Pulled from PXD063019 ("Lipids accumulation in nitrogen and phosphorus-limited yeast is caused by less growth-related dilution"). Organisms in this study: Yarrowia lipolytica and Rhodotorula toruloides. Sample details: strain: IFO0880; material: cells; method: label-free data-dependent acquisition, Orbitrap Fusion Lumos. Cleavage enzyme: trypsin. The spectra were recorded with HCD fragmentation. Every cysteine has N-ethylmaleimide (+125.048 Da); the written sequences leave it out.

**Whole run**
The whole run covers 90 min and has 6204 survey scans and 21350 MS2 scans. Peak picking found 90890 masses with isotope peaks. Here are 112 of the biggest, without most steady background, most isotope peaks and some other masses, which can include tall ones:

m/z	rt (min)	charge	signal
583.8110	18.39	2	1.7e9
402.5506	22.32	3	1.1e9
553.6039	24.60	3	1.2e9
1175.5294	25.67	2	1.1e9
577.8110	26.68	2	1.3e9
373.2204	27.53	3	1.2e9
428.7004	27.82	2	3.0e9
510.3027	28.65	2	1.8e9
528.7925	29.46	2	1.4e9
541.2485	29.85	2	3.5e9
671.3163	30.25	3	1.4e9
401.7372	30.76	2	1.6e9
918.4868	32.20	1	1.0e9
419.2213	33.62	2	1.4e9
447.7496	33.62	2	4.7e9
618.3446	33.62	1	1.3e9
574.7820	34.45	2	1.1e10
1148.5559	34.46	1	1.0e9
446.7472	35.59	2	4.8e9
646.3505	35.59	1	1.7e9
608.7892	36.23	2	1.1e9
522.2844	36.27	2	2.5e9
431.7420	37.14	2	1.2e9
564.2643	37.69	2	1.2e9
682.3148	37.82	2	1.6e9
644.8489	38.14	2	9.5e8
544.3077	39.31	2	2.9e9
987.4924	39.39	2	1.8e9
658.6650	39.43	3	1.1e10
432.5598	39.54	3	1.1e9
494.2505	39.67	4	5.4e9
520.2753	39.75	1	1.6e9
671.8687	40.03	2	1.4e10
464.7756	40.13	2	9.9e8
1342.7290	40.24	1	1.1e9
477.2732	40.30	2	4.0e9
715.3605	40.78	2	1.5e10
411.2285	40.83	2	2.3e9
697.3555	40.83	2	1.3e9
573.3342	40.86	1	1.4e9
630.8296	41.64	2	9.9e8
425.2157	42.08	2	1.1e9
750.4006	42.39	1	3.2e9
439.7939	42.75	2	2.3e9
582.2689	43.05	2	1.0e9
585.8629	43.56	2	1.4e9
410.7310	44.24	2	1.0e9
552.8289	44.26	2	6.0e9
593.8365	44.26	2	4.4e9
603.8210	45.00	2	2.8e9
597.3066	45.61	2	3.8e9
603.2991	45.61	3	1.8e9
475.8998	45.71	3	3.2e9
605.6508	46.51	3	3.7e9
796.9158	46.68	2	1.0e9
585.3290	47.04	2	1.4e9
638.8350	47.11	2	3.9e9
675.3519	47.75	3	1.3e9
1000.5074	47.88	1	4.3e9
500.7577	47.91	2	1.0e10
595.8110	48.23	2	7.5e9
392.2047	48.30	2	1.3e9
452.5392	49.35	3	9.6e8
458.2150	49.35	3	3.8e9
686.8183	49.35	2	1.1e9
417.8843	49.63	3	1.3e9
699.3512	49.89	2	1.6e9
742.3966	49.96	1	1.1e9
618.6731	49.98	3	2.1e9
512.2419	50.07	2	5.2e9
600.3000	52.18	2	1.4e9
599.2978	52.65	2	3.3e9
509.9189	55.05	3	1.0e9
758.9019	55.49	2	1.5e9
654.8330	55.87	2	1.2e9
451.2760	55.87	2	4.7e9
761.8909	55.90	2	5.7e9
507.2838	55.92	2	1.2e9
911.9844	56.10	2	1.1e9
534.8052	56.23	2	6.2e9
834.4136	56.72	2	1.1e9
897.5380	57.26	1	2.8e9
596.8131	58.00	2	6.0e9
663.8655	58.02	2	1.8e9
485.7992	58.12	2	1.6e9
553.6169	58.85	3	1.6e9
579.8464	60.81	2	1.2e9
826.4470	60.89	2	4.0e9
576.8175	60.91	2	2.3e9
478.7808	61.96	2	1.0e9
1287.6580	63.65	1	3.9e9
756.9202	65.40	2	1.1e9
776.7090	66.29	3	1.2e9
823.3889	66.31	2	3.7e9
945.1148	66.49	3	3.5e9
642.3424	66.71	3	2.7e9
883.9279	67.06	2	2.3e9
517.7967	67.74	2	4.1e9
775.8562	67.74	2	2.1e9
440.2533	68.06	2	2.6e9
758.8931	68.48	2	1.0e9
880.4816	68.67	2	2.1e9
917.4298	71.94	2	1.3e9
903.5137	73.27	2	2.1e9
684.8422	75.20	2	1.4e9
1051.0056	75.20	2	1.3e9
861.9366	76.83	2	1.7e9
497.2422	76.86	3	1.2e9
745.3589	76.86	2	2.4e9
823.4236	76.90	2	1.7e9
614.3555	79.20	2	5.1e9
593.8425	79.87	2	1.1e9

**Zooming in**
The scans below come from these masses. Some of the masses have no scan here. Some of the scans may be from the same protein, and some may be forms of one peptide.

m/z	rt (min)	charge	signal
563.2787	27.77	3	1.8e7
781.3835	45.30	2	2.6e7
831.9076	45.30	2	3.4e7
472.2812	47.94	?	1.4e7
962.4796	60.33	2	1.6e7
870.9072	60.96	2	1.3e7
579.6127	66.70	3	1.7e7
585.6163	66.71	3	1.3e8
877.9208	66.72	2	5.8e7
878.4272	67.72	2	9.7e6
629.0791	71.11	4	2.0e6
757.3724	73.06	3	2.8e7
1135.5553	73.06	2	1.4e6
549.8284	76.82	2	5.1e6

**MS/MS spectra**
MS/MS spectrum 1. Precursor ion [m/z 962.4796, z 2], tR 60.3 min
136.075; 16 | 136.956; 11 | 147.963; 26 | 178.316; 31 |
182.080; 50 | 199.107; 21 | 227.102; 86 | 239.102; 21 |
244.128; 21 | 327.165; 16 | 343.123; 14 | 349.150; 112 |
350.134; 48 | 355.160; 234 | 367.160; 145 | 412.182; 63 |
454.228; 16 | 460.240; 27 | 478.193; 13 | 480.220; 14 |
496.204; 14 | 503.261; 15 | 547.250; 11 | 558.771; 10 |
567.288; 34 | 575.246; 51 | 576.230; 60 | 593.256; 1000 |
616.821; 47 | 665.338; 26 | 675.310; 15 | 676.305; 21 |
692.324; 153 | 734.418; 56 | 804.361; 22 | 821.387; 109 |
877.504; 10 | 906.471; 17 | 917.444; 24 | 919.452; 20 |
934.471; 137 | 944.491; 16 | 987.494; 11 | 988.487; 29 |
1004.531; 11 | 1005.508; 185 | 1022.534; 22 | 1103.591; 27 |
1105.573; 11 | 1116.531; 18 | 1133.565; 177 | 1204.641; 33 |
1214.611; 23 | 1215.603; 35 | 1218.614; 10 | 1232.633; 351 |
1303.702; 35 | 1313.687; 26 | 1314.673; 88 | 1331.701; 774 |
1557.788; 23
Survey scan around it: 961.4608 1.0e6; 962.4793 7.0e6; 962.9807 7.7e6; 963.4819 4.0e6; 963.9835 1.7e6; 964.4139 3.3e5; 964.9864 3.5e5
Identified fragments:
  182.080 y(1)
  239.102 y(2)
  367.160 y(3)
  496.204 y(4)
  593.256 y(5)
  692.324 y(6)
  919.452 y(8)
  480.220 b(4)
  821.387 b(7)
  934.471 b(8)
  1005.508 b(9)
  503.261 b(9) 2+
  1133.565 b(10)
  567.288 b(10) 2+
  1232.633 b(11)
  616.821 b(11) 2+
  1331.701 b(12)
  1557.788 b(14)
  349.150 y(3)-H2O
  350.134 y(3)-NH3
  478.193 y(4)-H2O
  575.246 y(5)-H2O
  576.230 y(5)-NH3
  676.305 b(6)-NH3
  804.361 b(7)-NH3
  917.444 b(8)-NH3
  987.494 b(9)-H2O
  988.487 b(9)-NH3
  1116.531 b(10)-NH3
  558.771 b(10)-NH3 2+
  1215.603 b(11)-NH3
  1313.687 b(12)-H2O
  1314.673 b(12)-NH3
  906.471 a(8)
  1105.573 a(10)
  1204.641 a(11)
  1303.702 a(12)
  199.107 PE-CO internal
  227.102 PE internal
  355.160 PEQ internal
  412.182 PEQG internal
  454.228 VPEQ internal
  136.075 imm(Y)
Best candidate: LDHNNVQLAQVVPEQGY
Confidence: 99%
Alternatives: n/a

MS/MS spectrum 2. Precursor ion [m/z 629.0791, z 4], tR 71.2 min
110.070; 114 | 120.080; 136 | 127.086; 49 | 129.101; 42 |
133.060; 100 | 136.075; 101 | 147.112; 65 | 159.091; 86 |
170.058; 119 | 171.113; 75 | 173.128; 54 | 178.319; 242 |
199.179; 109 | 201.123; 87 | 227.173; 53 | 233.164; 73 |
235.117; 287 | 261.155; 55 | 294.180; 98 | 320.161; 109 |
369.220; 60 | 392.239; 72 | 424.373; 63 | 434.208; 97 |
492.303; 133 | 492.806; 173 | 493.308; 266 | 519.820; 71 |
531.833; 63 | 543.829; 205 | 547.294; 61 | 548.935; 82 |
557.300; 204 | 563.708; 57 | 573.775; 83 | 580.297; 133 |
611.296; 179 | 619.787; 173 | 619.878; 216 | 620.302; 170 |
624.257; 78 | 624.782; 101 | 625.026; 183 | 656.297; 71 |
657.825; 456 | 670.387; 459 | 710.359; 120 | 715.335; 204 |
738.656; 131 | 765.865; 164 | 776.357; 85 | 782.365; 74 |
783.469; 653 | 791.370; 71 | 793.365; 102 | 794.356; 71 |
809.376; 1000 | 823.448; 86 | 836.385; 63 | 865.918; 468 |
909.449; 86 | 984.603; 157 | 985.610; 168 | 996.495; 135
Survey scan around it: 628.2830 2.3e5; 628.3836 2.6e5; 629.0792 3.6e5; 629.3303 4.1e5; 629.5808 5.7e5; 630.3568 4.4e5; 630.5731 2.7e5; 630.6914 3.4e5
Identified fragments:
  147.112 y(1)
  782.365 y(7)
  573.775 y(10) 2+
  657.825 y(12) 2+
  715.335 y(13) 2+
  765.865 y(14) 2+
  809.376 y(15) 2+
  865.918 y(16) 2+
  557.300 b(5)
  670.387 b(6)
  783.469 b(7)
  392.239 b(7) 2+
  492.303 b(9) 2+
  129.101 y(1)-H2O
  120.080 b(2)-NH3 2+
  173.128 IS-CO internal
  199.179 LL-CO internal
  201.123 IS internal
  227.173 LL internal
  110.070 imm(H)
Best candidate: VRDSVLLISTDPAHNLSDAFSQK
Confidence: 90%
Alternatives: n/a

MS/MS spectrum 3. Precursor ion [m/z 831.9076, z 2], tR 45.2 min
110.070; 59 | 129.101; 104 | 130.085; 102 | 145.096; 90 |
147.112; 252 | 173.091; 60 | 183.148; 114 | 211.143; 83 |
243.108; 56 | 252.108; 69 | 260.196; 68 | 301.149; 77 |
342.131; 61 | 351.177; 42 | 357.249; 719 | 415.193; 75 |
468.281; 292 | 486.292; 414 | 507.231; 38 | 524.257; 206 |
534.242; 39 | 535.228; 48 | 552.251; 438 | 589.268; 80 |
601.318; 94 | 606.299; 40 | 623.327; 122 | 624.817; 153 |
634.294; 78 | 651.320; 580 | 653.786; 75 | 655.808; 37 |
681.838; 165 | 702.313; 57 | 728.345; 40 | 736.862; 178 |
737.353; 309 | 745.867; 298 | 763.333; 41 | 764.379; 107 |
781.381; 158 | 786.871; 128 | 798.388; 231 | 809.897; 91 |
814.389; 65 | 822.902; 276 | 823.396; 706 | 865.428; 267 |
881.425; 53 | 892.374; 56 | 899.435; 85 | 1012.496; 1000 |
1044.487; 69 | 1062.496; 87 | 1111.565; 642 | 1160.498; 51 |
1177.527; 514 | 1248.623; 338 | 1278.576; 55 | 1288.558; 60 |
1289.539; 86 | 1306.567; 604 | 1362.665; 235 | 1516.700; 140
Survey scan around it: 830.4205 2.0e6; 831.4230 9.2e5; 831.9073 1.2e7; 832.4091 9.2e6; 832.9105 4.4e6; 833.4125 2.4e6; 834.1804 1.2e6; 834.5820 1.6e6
Identified fragments:
  147.112 y(1)
  260.196 y(2)
  357.249 y(3)
  486.292 y(4)
  601.318 y(5)
  764.379 y(6)
  865.428 y(7)
  1012.496 y(8)
  1111.565 y(9)
  1248.623 y(10)
  624.817 y(10) 2+
  1362.665 y(11)
  681.838 y(11) 2+
  745.867 y(12) 2+
  781.381 y(13) 2+
  173.091 b(2)
  301.149 b(3)
  415.193 b(4)
  552.251 b(5)
  651.320 b(6)
  798.388 b(7)
  899.435 b(8)
  1062.496 b(9)
  1177.527 b(10)
  589.268 b(10) 2+
  1306.567 b(11)
  653.786 b(11) 2+
  702.313 b(12) 2+
  1516.700 b(13)
  129.101 y(1)-H2O
  130.085 y(1)-NH3
  468.281 y(4)-H2O
  736.862 y(12)-H2O 2+
  737.353 y(12)-NH3 2+
  534.242 b(5)-H2O
  535.228 b(5)-NH3
  634.294 b(6)-NH3
  881.425 b(8)-H2O
  1044.487 b(9)-H2O
  1160.498 b(10)-NH3
  1288.558 b(11)-H2O
  1289.539 b(11)-NH3
  145.096 a(2)
  524.257 a(5)
  623.327 a(6)
  1278.576 a(11)
  822.902 precursor-H2O 2+
  823.396 precursor-NH3 2+
  183.148 PI-CO internal
  211.143 PI internal
  243.108 QN internal
  252.108 NH internal
  342.131 DEP internal
  351.177 NHV internal
  110.070 imm(H)
Best candidate: TAQNHVFTYDEPIK
Confidence: 99%
Alternatives: n/a

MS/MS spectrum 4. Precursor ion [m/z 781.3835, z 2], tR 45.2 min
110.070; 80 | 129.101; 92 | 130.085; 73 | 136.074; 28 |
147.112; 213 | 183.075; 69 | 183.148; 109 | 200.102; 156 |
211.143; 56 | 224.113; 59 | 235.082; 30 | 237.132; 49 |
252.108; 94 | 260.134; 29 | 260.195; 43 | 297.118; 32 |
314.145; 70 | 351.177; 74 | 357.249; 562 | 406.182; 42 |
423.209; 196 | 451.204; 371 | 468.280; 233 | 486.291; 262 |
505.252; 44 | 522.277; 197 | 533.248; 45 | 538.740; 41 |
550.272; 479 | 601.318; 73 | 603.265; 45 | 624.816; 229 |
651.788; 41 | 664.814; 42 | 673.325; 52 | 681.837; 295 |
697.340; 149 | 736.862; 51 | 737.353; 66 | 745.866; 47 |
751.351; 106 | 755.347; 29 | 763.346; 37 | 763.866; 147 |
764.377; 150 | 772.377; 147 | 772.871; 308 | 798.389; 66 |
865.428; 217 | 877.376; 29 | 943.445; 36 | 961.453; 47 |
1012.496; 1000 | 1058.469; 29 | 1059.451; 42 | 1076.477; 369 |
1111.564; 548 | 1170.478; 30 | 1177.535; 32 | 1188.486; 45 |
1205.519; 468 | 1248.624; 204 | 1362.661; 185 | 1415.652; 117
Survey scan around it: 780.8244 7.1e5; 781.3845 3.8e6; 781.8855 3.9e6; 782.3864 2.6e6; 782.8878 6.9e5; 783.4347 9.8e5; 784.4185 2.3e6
Compared with scan 3, this peptide measures about 101.05 Da lighter. The two peak together, so the shorter may have broken off the longer in the ion source. The peaks in common include scan 3's y(7), y(8), y(9), y(10), y(10) 2+, y(11), y(11) 2+ and y(12) 2+. Moved by the same mass: scan 3's b(3) to 200.102 (b(2) here), b(4) to 314.145 (b(3) here), b(5) to 451.204 (b(4) here), b(6) to 550.272 (b(5) here), b(7) to 697.340 (b(6) here).
Identified fragments:
  147.112 y(1)
  260.195 y(2)
  357.249 y(3)
  486.291 y(4)
  601.318 y(5)
  764.377 y(6)
  865.428 y(7)
  1012.496 y(8)
  1111.564 y(9)
  1248.624 y(10)
  624.816 y(10) 2+
  1362.661 y(11)
  681.837 y(11) 2+
  745.866 y(12) 2+
  200.102 b(2)
  314.145 b(3)
  451.204 b(4)
  550.272 b(5)
  697.340 b(6)
  798.389 b(7)
  961.453 b(8)
  1076.477 b(9)
  538.740 b(9) 2+
  1205.519 b(10)
  603.265 b(10) 2+
  651.788 b(11) 2+
  1415.652 b(12)
  129.101 y(1)-H2O
  130.085 y(1)-NH3
  468.280 y(4)-H2O
  673.325 y(11)-NH3 2+
  736.862 y(12)-H2O 2+
  737.353 y(12)-NH3 2+
  183.075 b(2)-NH3
  297.118 b(3)-NH3
  533.248 b(5)-NH3
  943.445 b(8)-H2O
  1058.469 b(9)-H2O
  1059.451 b(9)-NH3
  1188.486 b(10)-NH3
  423.209 a(4)
  522.277 a(5)
  772.377 precursor-H2O 2+
  772.871 precursor-NH3 2+
  183.148 PI-CO internal
  211.143 PI internal
  224.113 NH-CO internal
  237.132 HV internal
  252.108 NH internal
  351.177 NHV internal
  110.070 imm(H)
  136.074 imm(Y)
Best candidate: AQNHVFTYDEPIK
Confidence: 99%
Alternatives: n/a

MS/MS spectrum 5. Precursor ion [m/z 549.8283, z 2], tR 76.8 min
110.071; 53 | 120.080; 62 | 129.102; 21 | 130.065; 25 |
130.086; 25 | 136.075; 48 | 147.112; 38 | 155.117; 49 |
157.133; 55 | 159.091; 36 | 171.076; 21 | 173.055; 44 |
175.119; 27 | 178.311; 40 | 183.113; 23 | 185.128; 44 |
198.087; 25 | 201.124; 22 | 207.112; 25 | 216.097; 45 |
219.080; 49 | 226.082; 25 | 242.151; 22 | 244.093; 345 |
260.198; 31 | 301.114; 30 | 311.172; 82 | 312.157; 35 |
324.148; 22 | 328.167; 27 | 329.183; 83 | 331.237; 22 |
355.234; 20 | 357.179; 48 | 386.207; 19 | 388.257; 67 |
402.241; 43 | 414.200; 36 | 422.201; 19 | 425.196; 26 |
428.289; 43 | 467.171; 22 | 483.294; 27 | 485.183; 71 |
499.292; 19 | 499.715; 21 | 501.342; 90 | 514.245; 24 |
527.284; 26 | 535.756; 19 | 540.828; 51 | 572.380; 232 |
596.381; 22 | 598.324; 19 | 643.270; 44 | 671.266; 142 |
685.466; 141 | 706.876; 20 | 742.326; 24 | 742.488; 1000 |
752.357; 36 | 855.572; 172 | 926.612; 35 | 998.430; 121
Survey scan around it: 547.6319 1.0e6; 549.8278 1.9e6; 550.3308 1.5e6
Identified fragments:
  147.112 y(1)
  260.198 y(2)
  331.237 y(3)
  388.257 y(4)
  501.342 y(5)
  572.380 y(6)
  685.466 y(7)
  742.488 y(8)
  855.572 y(9)
  428.289 y(9) 2+
  926.612 y(10)
  173.055 b(2)
  244.093 b(3)
  357.179 b(4)
  414.200 b(5)
  527.284 b(6)
  598.324 b(7)
  129.102 y(1)-H2O
  130.086 y(1)-NH3
  226.082 b(3)-H2O
  216.097 a(3)
  329.183 a(4)
  386.207 a(5)
  499.292 a(6)
  540.828 precursor-H2O 2+
  157.133 AL-CO internal
  185.128 AL internal
  242.151 ALG internal
  355.234 ALGL internal
Best candidate: GDALGLALGALK
Confidence: 99%
Alternatives: n/a

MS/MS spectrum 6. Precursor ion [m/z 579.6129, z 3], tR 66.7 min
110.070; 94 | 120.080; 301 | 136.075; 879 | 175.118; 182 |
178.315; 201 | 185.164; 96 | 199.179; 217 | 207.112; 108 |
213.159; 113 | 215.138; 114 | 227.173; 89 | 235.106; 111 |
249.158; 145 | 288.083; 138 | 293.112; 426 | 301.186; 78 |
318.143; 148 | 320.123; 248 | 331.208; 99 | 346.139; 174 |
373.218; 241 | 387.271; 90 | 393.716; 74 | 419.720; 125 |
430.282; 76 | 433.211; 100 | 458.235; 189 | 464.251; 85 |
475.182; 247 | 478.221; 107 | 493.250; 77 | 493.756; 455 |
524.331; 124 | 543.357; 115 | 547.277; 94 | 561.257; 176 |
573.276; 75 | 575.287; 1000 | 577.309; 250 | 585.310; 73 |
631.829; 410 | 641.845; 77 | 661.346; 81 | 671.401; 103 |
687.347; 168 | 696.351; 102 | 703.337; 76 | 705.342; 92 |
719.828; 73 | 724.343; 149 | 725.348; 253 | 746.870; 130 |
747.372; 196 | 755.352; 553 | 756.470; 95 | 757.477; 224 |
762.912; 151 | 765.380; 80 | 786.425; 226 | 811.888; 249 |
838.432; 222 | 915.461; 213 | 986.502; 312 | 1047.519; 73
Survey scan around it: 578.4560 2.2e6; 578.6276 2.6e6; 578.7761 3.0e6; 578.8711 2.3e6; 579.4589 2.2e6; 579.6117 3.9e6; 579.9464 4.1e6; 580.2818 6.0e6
Identified fragments:
  175.118 y(1)
  387.271 y(3)
  524.331 y(4)
  671.401 y(5)
  786.425 y(6)
  393.716 y(6) 2+
  915.461 y(7)
  458.235 y(7) 2+
  986.502 y(8)
  493.756 y(8) 2+
  575.287 y(9) 2+
  631.829 y(10) 2+
  696.351 y(11) 2+
  346.139 b(3)
  475.182 b(4)
  687.347 y(11)-H2O 2+
  318.143 a(3)
  185.164 IV-CO internal
  207.112 AY-CO internal
  213.159 IV internal
  235.106 AY internal
  293.112 YE internal
  110.070 imm(H)
  120.080 imm(F)
  136.075 imm(Y)
Best candidate: [-18.0106]-EAYELYAEDFHIVR
Confidence: 75%
Alternatives: n/a

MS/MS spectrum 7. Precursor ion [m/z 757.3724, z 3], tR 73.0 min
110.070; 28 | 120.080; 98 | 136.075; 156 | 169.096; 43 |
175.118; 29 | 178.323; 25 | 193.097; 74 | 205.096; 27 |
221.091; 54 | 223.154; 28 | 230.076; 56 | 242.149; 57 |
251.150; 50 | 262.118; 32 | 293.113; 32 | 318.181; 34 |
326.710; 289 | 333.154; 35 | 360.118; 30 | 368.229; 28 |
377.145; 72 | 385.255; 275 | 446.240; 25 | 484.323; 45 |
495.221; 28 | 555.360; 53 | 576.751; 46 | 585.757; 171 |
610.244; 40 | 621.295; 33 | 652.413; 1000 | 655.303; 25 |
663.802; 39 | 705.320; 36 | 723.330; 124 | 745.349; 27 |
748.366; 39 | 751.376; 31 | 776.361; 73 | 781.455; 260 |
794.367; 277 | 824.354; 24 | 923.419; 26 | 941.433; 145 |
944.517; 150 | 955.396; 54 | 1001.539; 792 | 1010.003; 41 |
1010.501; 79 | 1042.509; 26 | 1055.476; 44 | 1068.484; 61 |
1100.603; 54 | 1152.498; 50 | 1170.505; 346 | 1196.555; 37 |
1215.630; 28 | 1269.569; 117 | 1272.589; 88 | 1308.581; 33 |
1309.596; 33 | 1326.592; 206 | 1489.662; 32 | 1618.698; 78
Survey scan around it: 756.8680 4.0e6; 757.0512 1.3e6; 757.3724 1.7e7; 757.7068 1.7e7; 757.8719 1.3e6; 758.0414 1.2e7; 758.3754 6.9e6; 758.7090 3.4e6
Identified fragments:
  175.118 y(1)
  385.255 y(3)
  484.323 y(4)
  555.360 y(5)
  652.413 y(6)
  326.710 y(6) 2+
  781.455 y(7)
  944.517 y(8)
  1001.539 y(9)
  1100.603 y(10)
  1215.630 y(11)
  495.221 b(4)
  610.244 b(5)
  723.330 b(6)
  794.367 b(7)
  941.433 b(8)
  1055.476 b(9)
  1170.505 b(10)
  585.757 b(10) 2+
  1269.569 b(11)
  1326.592 b(12)
  663.802 b(12) 2+
  1489.662 b(13)
  1618.698 b(14)
  368.229 y(3)-NH3
  705.320 b(6)-H2O
  776.361 b(7)-H2O
  923.419 b(8)-H2O
  1152.498 b(10)-H2O
  576.751 b(10)-H2O 2+
  1308.581 b(12)-H2O
  751.376 precursor-H2O 3+
  169.096 PA internal
  193.097 GY-CO internal
  221.091 GY internal
  230.076 ND internal
  262.118 FN internal
  293.113 YE internal
  333.154 AFN internal
  377.145 FND internal
  446.240 LAFN internal
  110.070 imm(H)
  120.080 imm(F)
  136.075 imm(Y)
Best candidate: EEHVDLAFNDVGYEPAVPLR
Confidence: 99%
Alternatives: n/a

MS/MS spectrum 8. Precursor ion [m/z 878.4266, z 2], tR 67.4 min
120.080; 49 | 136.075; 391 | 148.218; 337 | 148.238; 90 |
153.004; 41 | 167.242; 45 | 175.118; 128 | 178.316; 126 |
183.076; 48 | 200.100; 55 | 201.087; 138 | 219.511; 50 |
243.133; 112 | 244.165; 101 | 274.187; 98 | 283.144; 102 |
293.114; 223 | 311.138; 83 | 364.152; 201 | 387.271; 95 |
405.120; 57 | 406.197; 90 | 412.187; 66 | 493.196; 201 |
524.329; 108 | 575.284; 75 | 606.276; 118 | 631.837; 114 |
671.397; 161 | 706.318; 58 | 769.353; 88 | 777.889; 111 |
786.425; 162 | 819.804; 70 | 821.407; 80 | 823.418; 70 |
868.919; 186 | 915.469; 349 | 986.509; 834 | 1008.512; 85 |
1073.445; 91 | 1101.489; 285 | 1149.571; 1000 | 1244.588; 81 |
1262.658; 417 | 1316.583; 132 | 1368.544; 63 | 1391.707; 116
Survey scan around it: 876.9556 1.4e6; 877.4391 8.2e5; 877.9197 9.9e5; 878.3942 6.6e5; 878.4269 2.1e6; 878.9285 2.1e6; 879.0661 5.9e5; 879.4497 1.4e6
Identified fragments:
  175.118 y(1)
  274.187 y(2)
  387.271 y(3)
  524.329 y(4)
  671.397 y(5)
  786.425 y(6)
  915.469 y(7)
  986.509 y(8)
  1149.571 y(9)
  575.284 y(9) 2+
  1262.658 y(10)
  631.837 y(10) 2+
  1391.707 y(11)
  777.889 y(12) 2+
  201.087 b(2)
  364.152 b(3)
  493.196 b(4)
  606.276 b(5)
  769.353 b(6)
  183.076 b(2)-H2O
  868.919 precursor-H2O 2+
  243.133 EL internal
  293.114 YE internal
  406.197 YEL internal
  120.080 imm(F)
  136.075 imm(Y)
Best candidate: EAYELYAEDFHIVR isolated at M+1
Confidence: 99%
Alternatives: n/a

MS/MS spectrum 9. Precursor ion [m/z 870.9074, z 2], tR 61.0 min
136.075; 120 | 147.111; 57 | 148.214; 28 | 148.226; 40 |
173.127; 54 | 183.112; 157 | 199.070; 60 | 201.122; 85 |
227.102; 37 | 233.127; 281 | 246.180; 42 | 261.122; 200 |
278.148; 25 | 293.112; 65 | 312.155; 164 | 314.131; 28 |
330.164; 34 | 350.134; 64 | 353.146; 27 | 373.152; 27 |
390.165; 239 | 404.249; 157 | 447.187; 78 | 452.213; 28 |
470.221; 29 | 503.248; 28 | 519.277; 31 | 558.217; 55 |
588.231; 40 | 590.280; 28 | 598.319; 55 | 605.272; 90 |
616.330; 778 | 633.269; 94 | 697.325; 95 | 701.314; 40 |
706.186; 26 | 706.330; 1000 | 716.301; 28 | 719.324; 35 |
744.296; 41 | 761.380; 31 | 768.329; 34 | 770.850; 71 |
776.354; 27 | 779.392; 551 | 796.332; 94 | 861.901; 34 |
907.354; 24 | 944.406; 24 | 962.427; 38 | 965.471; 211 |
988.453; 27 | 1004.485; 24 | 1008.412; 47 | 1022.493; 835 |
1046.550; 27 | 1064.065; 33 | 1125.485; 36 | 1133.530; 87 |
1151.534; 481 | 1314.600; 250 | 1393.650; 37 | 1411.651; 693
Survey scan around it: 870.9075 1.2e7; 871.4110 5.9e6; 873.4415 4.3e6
Identified fragments:
  147.111 y(1)
  246.180 y(2)
  404.249 y(4)
  519.277 y(5)
  616.330 y(6)
  779.392 y(7)
  965.471 y(8)
  1022.493 y(9)
  1151.534 y(10)
  1314.600 y(11)
  1411.651 y(12)
  706.330 y(12) 2+
  770.850 y(13) 2+
  201.122 b(2)
  330.164 b(3)
  590.280 b(5)
  719.324 b(6)
  962.427 b(8)
  1125.485 b(9)
  598.319 y(6)-H2O
  761.380 y(7)-H2O
  1004.485 y(9)-H2O
  1133.530 y(10)-H2O
  1393.650 y(12)-H2O
  697.325 y(12)-H2O 2+
  183.112 b(2)-H2O
  312.155 b(3)-H2O
  701.314 b(6)-H2O
  944.406 b(8)-H2O
  173.127 a(2)
  861.901 precursor-H2O 2+
  227.102 EP internal
  233.127 PY-CO internal
  261.122 PY internal
  293.112 YE internal
  350.134 YEG internal
  373.152 EGW internal
  390.165 EPY internal
  447.187 PYEG internal
  470.221 PDGTV internal
  633.269 PYEGW internal
  796.332 PYEGWY internal
  136.075 imm(Y)
Best candidate: LSEPYEGWYPDGTVK
Confidence: 99%
Alternatives: n/a

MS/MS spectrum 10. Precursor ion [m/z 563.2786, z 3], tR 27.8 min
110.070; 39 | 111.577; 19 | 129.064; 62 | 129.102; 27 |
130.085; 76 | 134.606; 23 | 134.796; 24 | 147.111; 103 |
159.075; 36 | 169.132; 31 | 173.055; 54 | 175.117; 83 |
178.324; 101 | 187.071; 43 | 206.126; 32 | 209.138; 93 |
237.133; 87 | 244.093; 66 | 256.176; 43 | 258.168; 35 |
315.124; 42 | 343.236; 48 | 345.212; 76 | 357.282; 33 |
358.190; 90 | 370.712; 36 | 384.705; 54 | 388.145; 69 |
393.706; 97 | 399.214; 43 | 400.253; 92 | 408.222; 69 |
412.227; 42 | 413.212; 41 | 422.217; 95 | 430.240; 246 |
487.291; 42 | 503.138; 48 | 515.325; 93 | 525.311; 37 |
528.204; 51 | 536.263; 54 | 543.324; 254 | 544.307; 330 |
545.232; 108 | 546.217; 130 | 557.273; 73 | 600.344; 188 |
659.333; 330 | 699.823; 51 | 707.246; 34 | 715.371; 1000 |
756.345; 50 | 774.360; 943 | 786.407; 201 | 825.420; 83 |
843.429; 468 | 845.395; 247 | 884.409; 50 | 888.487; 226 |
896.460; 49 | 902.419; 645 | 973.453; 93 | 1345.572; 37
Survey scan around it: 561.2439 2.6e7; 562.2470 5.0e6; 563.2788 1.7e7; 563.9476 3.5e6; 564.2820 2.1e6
Identified fragments:
  147.111 y(1)
  343.236 y(3)
  400.253 y(4)
  487.291 y(5)
  544.307 y(6)
  659.333 y(7)
  774.360 y(8)
  845.395 y(9)
  902.419 y(10)
  973.453 y(11)
  256.176 b(2)
  430.240 b(4)
  543.324 b(5)
  600.344 b(6)
  715.371 b(7)
  358.190 b(7) 2+
  786.407 b(8)
  393.706 b(8) 2+
  843.429 b(9)
  422.217 b(9) 2+
  129.102 y(1)-H2O
  130.085 y(1)-NH3
  756.345 y(8)-H2O
  884.409 y(10)-H2O
  412.227 b(4)-H2O
  413.212 b(4)-NH3
  525.311 b(5)-H2O
  384.705 b(8)-H2O 2+
  825.420 b(9)-H2O
  896.460 b(10)-H2O
  515.325 a(5)
  557.273 precursor-H2O 3+
  129.064 AG internal
  159.075 DA-CO internal
  173.055 GD internal
  187.071 DA internal
  244.093 GDA internal
Best candidate: RVSSIGDAGADDGSGPVK
Confidence: 99%
Alternatives: n/a

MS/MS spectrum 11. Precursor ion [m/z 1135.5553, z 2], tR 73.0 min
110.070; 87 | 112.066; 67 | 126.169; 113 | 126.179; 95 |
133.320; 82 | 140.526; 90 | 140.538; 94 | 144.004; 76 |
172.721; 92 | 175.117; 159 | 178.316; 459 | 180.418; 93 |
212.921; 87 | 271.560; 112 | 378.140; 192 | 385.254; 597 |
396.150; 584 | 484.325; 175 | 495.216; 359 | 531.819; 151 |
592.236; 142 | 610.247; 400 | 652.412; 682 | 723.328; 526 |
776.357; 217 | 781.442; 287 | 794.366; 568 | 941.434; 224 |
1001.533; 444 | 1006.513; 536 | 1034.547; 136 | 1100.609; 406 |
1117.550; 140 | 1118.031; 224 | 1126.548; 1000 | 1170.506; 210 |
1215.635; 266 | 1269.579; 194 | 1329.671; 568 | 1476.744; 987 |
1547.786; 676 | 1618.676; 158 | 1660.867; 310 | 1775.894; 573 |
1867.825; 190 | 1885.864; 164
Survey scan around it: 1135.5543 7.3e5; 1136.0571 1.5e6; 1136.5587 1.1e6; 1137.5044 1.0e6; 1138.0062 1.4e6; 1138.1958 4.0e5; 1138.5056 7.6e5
Same neutral mass as scan 7, in a different charge state and at about the same time. The peaks in common include that scan's b(11), y(1), y(3), y(4), y(6), y(9), y(10) and y(11).
Identified fragments:
  175.117 y(1)
  385.254 y(3)
  484.325 y(4)
  652.412 y(6)
  1001.533 y(9)
  1100.609 y(10)
  1215.635 y(11)
  1329.671 y(12)
  1476.744 y(13)
  1547.786 y(14)
  1660.867 y(15)
  1775.894 y(16)
  1006.513 y(18) 2+
  396.150 b(3)
  495.216 b(4)
  610.247 b(5)
  723.328 b(6)
  794.366 b(7)
  941.434 b(8)
  1170.506 b(10)
  1269.579 b(11)
  1885.864 b(17)
  378.140 b(3)-H2O
  592.236 b(5)-H2O
  776.357 b(7)-H2O
  1867.825 b(17)-H2O
  1126.548 precursor-H2O 2+
  110.070 imm(H)
Best candidate: EEHVDLAFNDVGYEPAVPLR
Confidence: 99%
Alternatives: n/a

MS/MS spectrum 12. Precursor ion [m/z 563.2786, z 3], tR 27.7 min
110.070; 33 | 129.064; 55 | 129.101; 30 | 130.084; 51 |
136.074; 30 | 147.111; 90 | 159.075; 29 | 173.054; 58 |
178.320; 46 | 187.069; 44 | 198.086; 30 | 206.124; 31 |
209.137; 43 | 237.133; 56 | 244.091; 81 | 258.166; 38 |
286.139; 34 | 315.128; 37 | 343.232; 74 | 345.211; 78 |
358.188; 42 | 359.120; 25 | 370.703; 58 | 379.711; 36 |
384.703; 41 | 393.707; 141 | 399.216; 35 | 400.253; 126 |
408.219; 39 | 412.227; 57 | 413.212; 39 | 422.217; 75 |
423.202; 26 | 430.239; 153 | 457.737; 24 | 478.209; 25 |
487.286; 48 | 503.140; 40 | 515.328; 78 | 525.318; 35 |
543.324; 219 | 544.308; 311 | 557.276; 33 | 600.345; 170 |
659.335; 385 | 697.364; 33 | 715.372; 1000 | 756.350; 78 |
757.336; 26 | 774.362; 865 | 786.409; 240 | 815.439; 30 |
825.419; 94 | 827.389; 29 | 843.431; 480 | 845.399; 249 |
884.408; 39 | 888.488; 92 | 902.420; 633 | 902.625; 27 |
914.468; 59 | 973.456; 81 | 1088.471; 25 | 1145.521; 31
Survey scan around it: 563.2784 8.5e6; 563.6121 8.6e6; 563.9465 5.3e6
The same precursor as scan 10 and at about the same time. Recurring here: that scan's y(4), y(5), y(6), y(7), y(8), y(9), y(10) and y(11).
Identified fragments:
  147.111 y(1)
  343.232 y(3)
  400.253 y(4)
  487.286 y(5)
  544.308 y(6)
  659.335 y(7)
  774.362 y(8)
  845.399 y(9)
  423.202 y(9) 2+
  902.420 y(10)
  973.456 y(11)
  430.239 b(4)
  543.324 b(5)
  600.345 b(6)
  715.372 b(7)
  358.188 b(7) 2+
  786.409 b(8)
  393.707 b(8) 2+
  843.431 b(9)
  422.217 b(9) 2+
  914.468 b(10)
  457.737 b(10) 2+
  129.101 y(1)-H2O
  130.084 y(1)-NH3
  756.350 y(8)-H2O
  757.336 y(8)-NH3
  827.389 y(9)-H2O
  884.408 y(10)-H2O
  412.227 b(4)-H2O
  413.212 b(4)-NH3
  525.318 b(5)-H2O
  697.364 b(7)-H2O
  384.703 b(8)-H2O 2+
  825.419 b(9)-H2O
  515.328 a(5)
  815.439 a(9)
  557.276 precursor-H2O 3+
  129.064 AG internal
  159.075 DA-CO internal
  173.054 GD internal
  187.069 DA internal
  244.091 GDA internal
  286.139 IGD internal
  315.128 DAGA internal
  359.120 GADD internal
Best candidate: RVSSIGDAGADDGSGPVK
Confidence: 99%
Alternatives: n/a

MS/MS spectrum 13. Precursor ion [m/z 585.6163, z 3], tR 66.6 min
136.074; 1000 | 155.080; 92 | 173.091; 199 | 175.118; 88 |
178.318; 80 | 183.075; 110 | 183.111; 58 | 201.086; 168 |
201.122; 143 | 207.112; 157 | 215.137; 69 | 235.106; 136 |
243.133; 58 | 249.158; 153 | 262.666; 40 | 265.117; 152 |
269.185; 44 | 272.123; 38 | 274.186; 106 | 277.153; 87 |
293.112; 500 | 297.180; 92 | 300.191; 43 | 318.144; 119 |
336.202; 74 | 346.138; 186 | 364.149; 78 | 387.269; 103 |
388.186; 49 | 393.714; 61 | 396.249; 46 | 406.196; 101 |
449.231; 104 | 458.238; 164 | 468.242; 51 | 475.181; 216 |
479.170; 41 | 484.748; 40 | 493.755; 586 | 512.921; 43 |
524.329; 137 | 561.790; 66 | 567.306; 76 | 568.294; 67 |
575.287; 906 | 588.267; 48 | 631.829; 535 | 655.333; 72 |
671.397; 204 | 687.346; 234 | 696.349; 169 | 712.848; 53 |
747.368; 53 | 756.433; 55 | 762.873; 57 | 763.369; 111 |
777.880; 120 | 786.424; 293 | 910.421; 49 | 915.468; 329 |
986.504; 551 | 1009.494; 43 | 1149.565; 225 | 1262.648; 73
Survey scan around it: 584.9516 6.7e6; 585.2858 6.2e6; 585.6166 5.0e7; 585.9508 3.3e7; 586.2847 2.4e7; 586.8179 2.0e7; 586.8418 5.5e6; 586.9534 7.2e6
Identified fragments:
  175.118 y(1)
  274.186 y(2)
  387.269 y(3)
  524.329 y(4)
  262.666 y(4) 2+
  671.397 y(5)
  336.202 y(5) 2+
  786.424 y(6)
  393.714 y(6) 2+
  915.468 y(7)
  458.238 y(7) 2+
  986.504 y(8)
  493.755 y(8) 2+
  1149.565 y(9)
  575.287 y(9) 2+
  1262.648 y(10)
  631.829 y(10) 2+
  696.349 y(11) 2+
  777.880 y(12) 2+
  201.086 b(2)
  364.149 b(3)
  449.231 y(7)-H2O 2+
  484.748 y(8)-H2O 2+
  687.346 y(11)-H2O 2+
  183.075 b(2)-H2O
  346.138 b(3)-H2O
  475.181 b(4)-H2O
  588.267 b(5)-H2O
  173.091 a(2)
  207.112 AY-CO internal
  215.137 EL-CO internal
  235.106 AY internal
  243.133 EL internal
  249.158 LY-CO internal
  265.117 YE-CO internal
  277.153 LY internal
  293.112 YE internal
  388.186 YEL-H2O internal
  406.196 YEL internal
  136.074 imm(Y)
Best candidate: EAYELYAEDFHIVR
Confidence: 99%
Alternatives: n/a

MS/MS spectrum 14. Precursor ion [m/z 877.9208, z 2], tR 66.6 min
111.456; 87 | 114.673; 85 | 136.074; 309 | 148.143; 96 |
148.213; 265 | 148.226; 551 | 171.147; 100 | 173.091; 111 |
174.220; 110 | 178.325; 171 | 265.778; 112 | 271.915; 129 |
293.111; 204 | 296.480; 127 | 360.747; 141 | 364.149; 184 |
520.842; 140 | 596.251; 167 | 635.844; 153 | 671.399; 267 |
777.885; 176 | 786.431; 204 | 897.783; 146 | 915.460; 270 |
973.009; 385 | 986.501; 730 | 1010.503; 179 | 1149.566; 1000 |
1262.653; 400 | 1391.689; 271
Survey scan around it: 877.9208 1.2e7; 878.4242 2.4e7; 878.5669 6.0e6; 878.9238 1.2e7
The same neutral mass as scan 13, in a different charge state and at about the same time. Shared peaks include scan 13's b(3), y(5), y(6), y(7), y(8), y(9), y(10) and y(12) 2+.
Identified fragments:
  671.399 y(5)
  786.431 y(6)
  915.460 y(7)
  986.501 y(8)
  1149.566 y(9)
  1262.653 y(10)
  1391.689 y(11)
  777.885 y(12) 2+
  364.149 b(3)
  173.091 a(2)
  293.111 YE internal
  136.074 imm(Y)
Best candidate: EAYELYAEDFHIVR
Confidence: 99%
Alternatives: n/a

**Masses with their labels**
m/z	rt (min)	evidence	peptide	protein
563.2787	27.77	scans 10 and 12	RVSSIGDAGADDGSGPVK	Zinc finger, C2H2-type domain containing protein, transcription factor (A0A511KKR7)
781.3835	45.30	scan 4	AQNHVFTYDEPIK	Proteasome subunit alpha type (A0A061ASZ8)
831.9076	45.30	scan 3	TAQNHVFTYDEPIK	Proteasome subunit alpha type (A0A061ASZ8)
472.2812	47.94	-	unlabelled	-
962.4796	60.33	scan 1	LDHNNVQLAQVVPEQGY	Proteasome subunit alpha type (A0A061ASZ8)
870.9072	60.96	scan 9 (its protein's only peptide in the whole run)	LSEPYEGWYPDGTVK	BY PROTMAP: gi|472584611|gb|EMS22197.1| WD repeat protein [Rhodosporidium toruloides NP11] gi|647399282|emb|CDR43849.1| RHTO0S08e06986g1_1 [Rhodosporidium toruloides] (A0A0K3CIS9) (rests on one peptide)
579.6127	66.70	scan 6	[-18.0106]-EAYELYAEDFHIVR (uncertain)	ATPase GET3 (A0A0K3CFQ0), if the peptide is right
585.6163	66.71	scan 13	EAYELYAEDFHIVR	ATPase GET3 (A0A0K3CFQ0)
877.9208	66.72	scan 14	EAYELYAEDFHIVR	ATPase GET3 (A0A0K3CFQ0)
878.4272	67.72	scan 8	EAYELYAEDFHIVR isolated at M+1	ATPase GET3 (A0A0K3CFQ0)
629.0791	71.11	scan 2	VRDSVLLISTDPAHNLSDAFSQK	ATPase GET3 (A0A0K3CFQ0)
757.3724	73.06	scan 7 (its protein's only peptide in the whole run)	EEHVDLAFNDVGYEPAVPLR	BZIP domain-containing protein (A0A0K3CI61) (rests on one peptide)
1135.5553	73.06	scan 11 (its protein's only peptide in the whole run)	EEHVDLAFNDVGYEPAVPLR	BZIP domain-containing protein (A0A0K3CI61) (rests on one peptide)
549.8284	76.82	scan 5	GDALGLALGALK	Zinc finger, C2H2-type domain containing protein, transcription factor (A0A511KKR7)

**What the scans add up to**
- Scans 1, 3 and 4: 3 peptides of Proteasome subunit alpha type (FGENESH: predicted gene_12.150, A0A061ASZ8). These scans cover residues 95-108 and 211-227 of its 244 residues.
- Scans 2, 8, 13 and 14: 2 peptides of ATPase GET3 (FGENESH: predicted gene_6.118, A0A0K3CFQ0). These scans cover residues 55-77 and 290-303 of its 337 residues. Scan 6 may belong here too.
- Scans 5, 10 and 12: 2 peptides of Zinc finger, C2H2-type domain containing protein, transcription factor (Rt10032_c11g4483, A0A511KKR7). These scans cover residues 97-114 and 1160-1171 of its 2392 residues.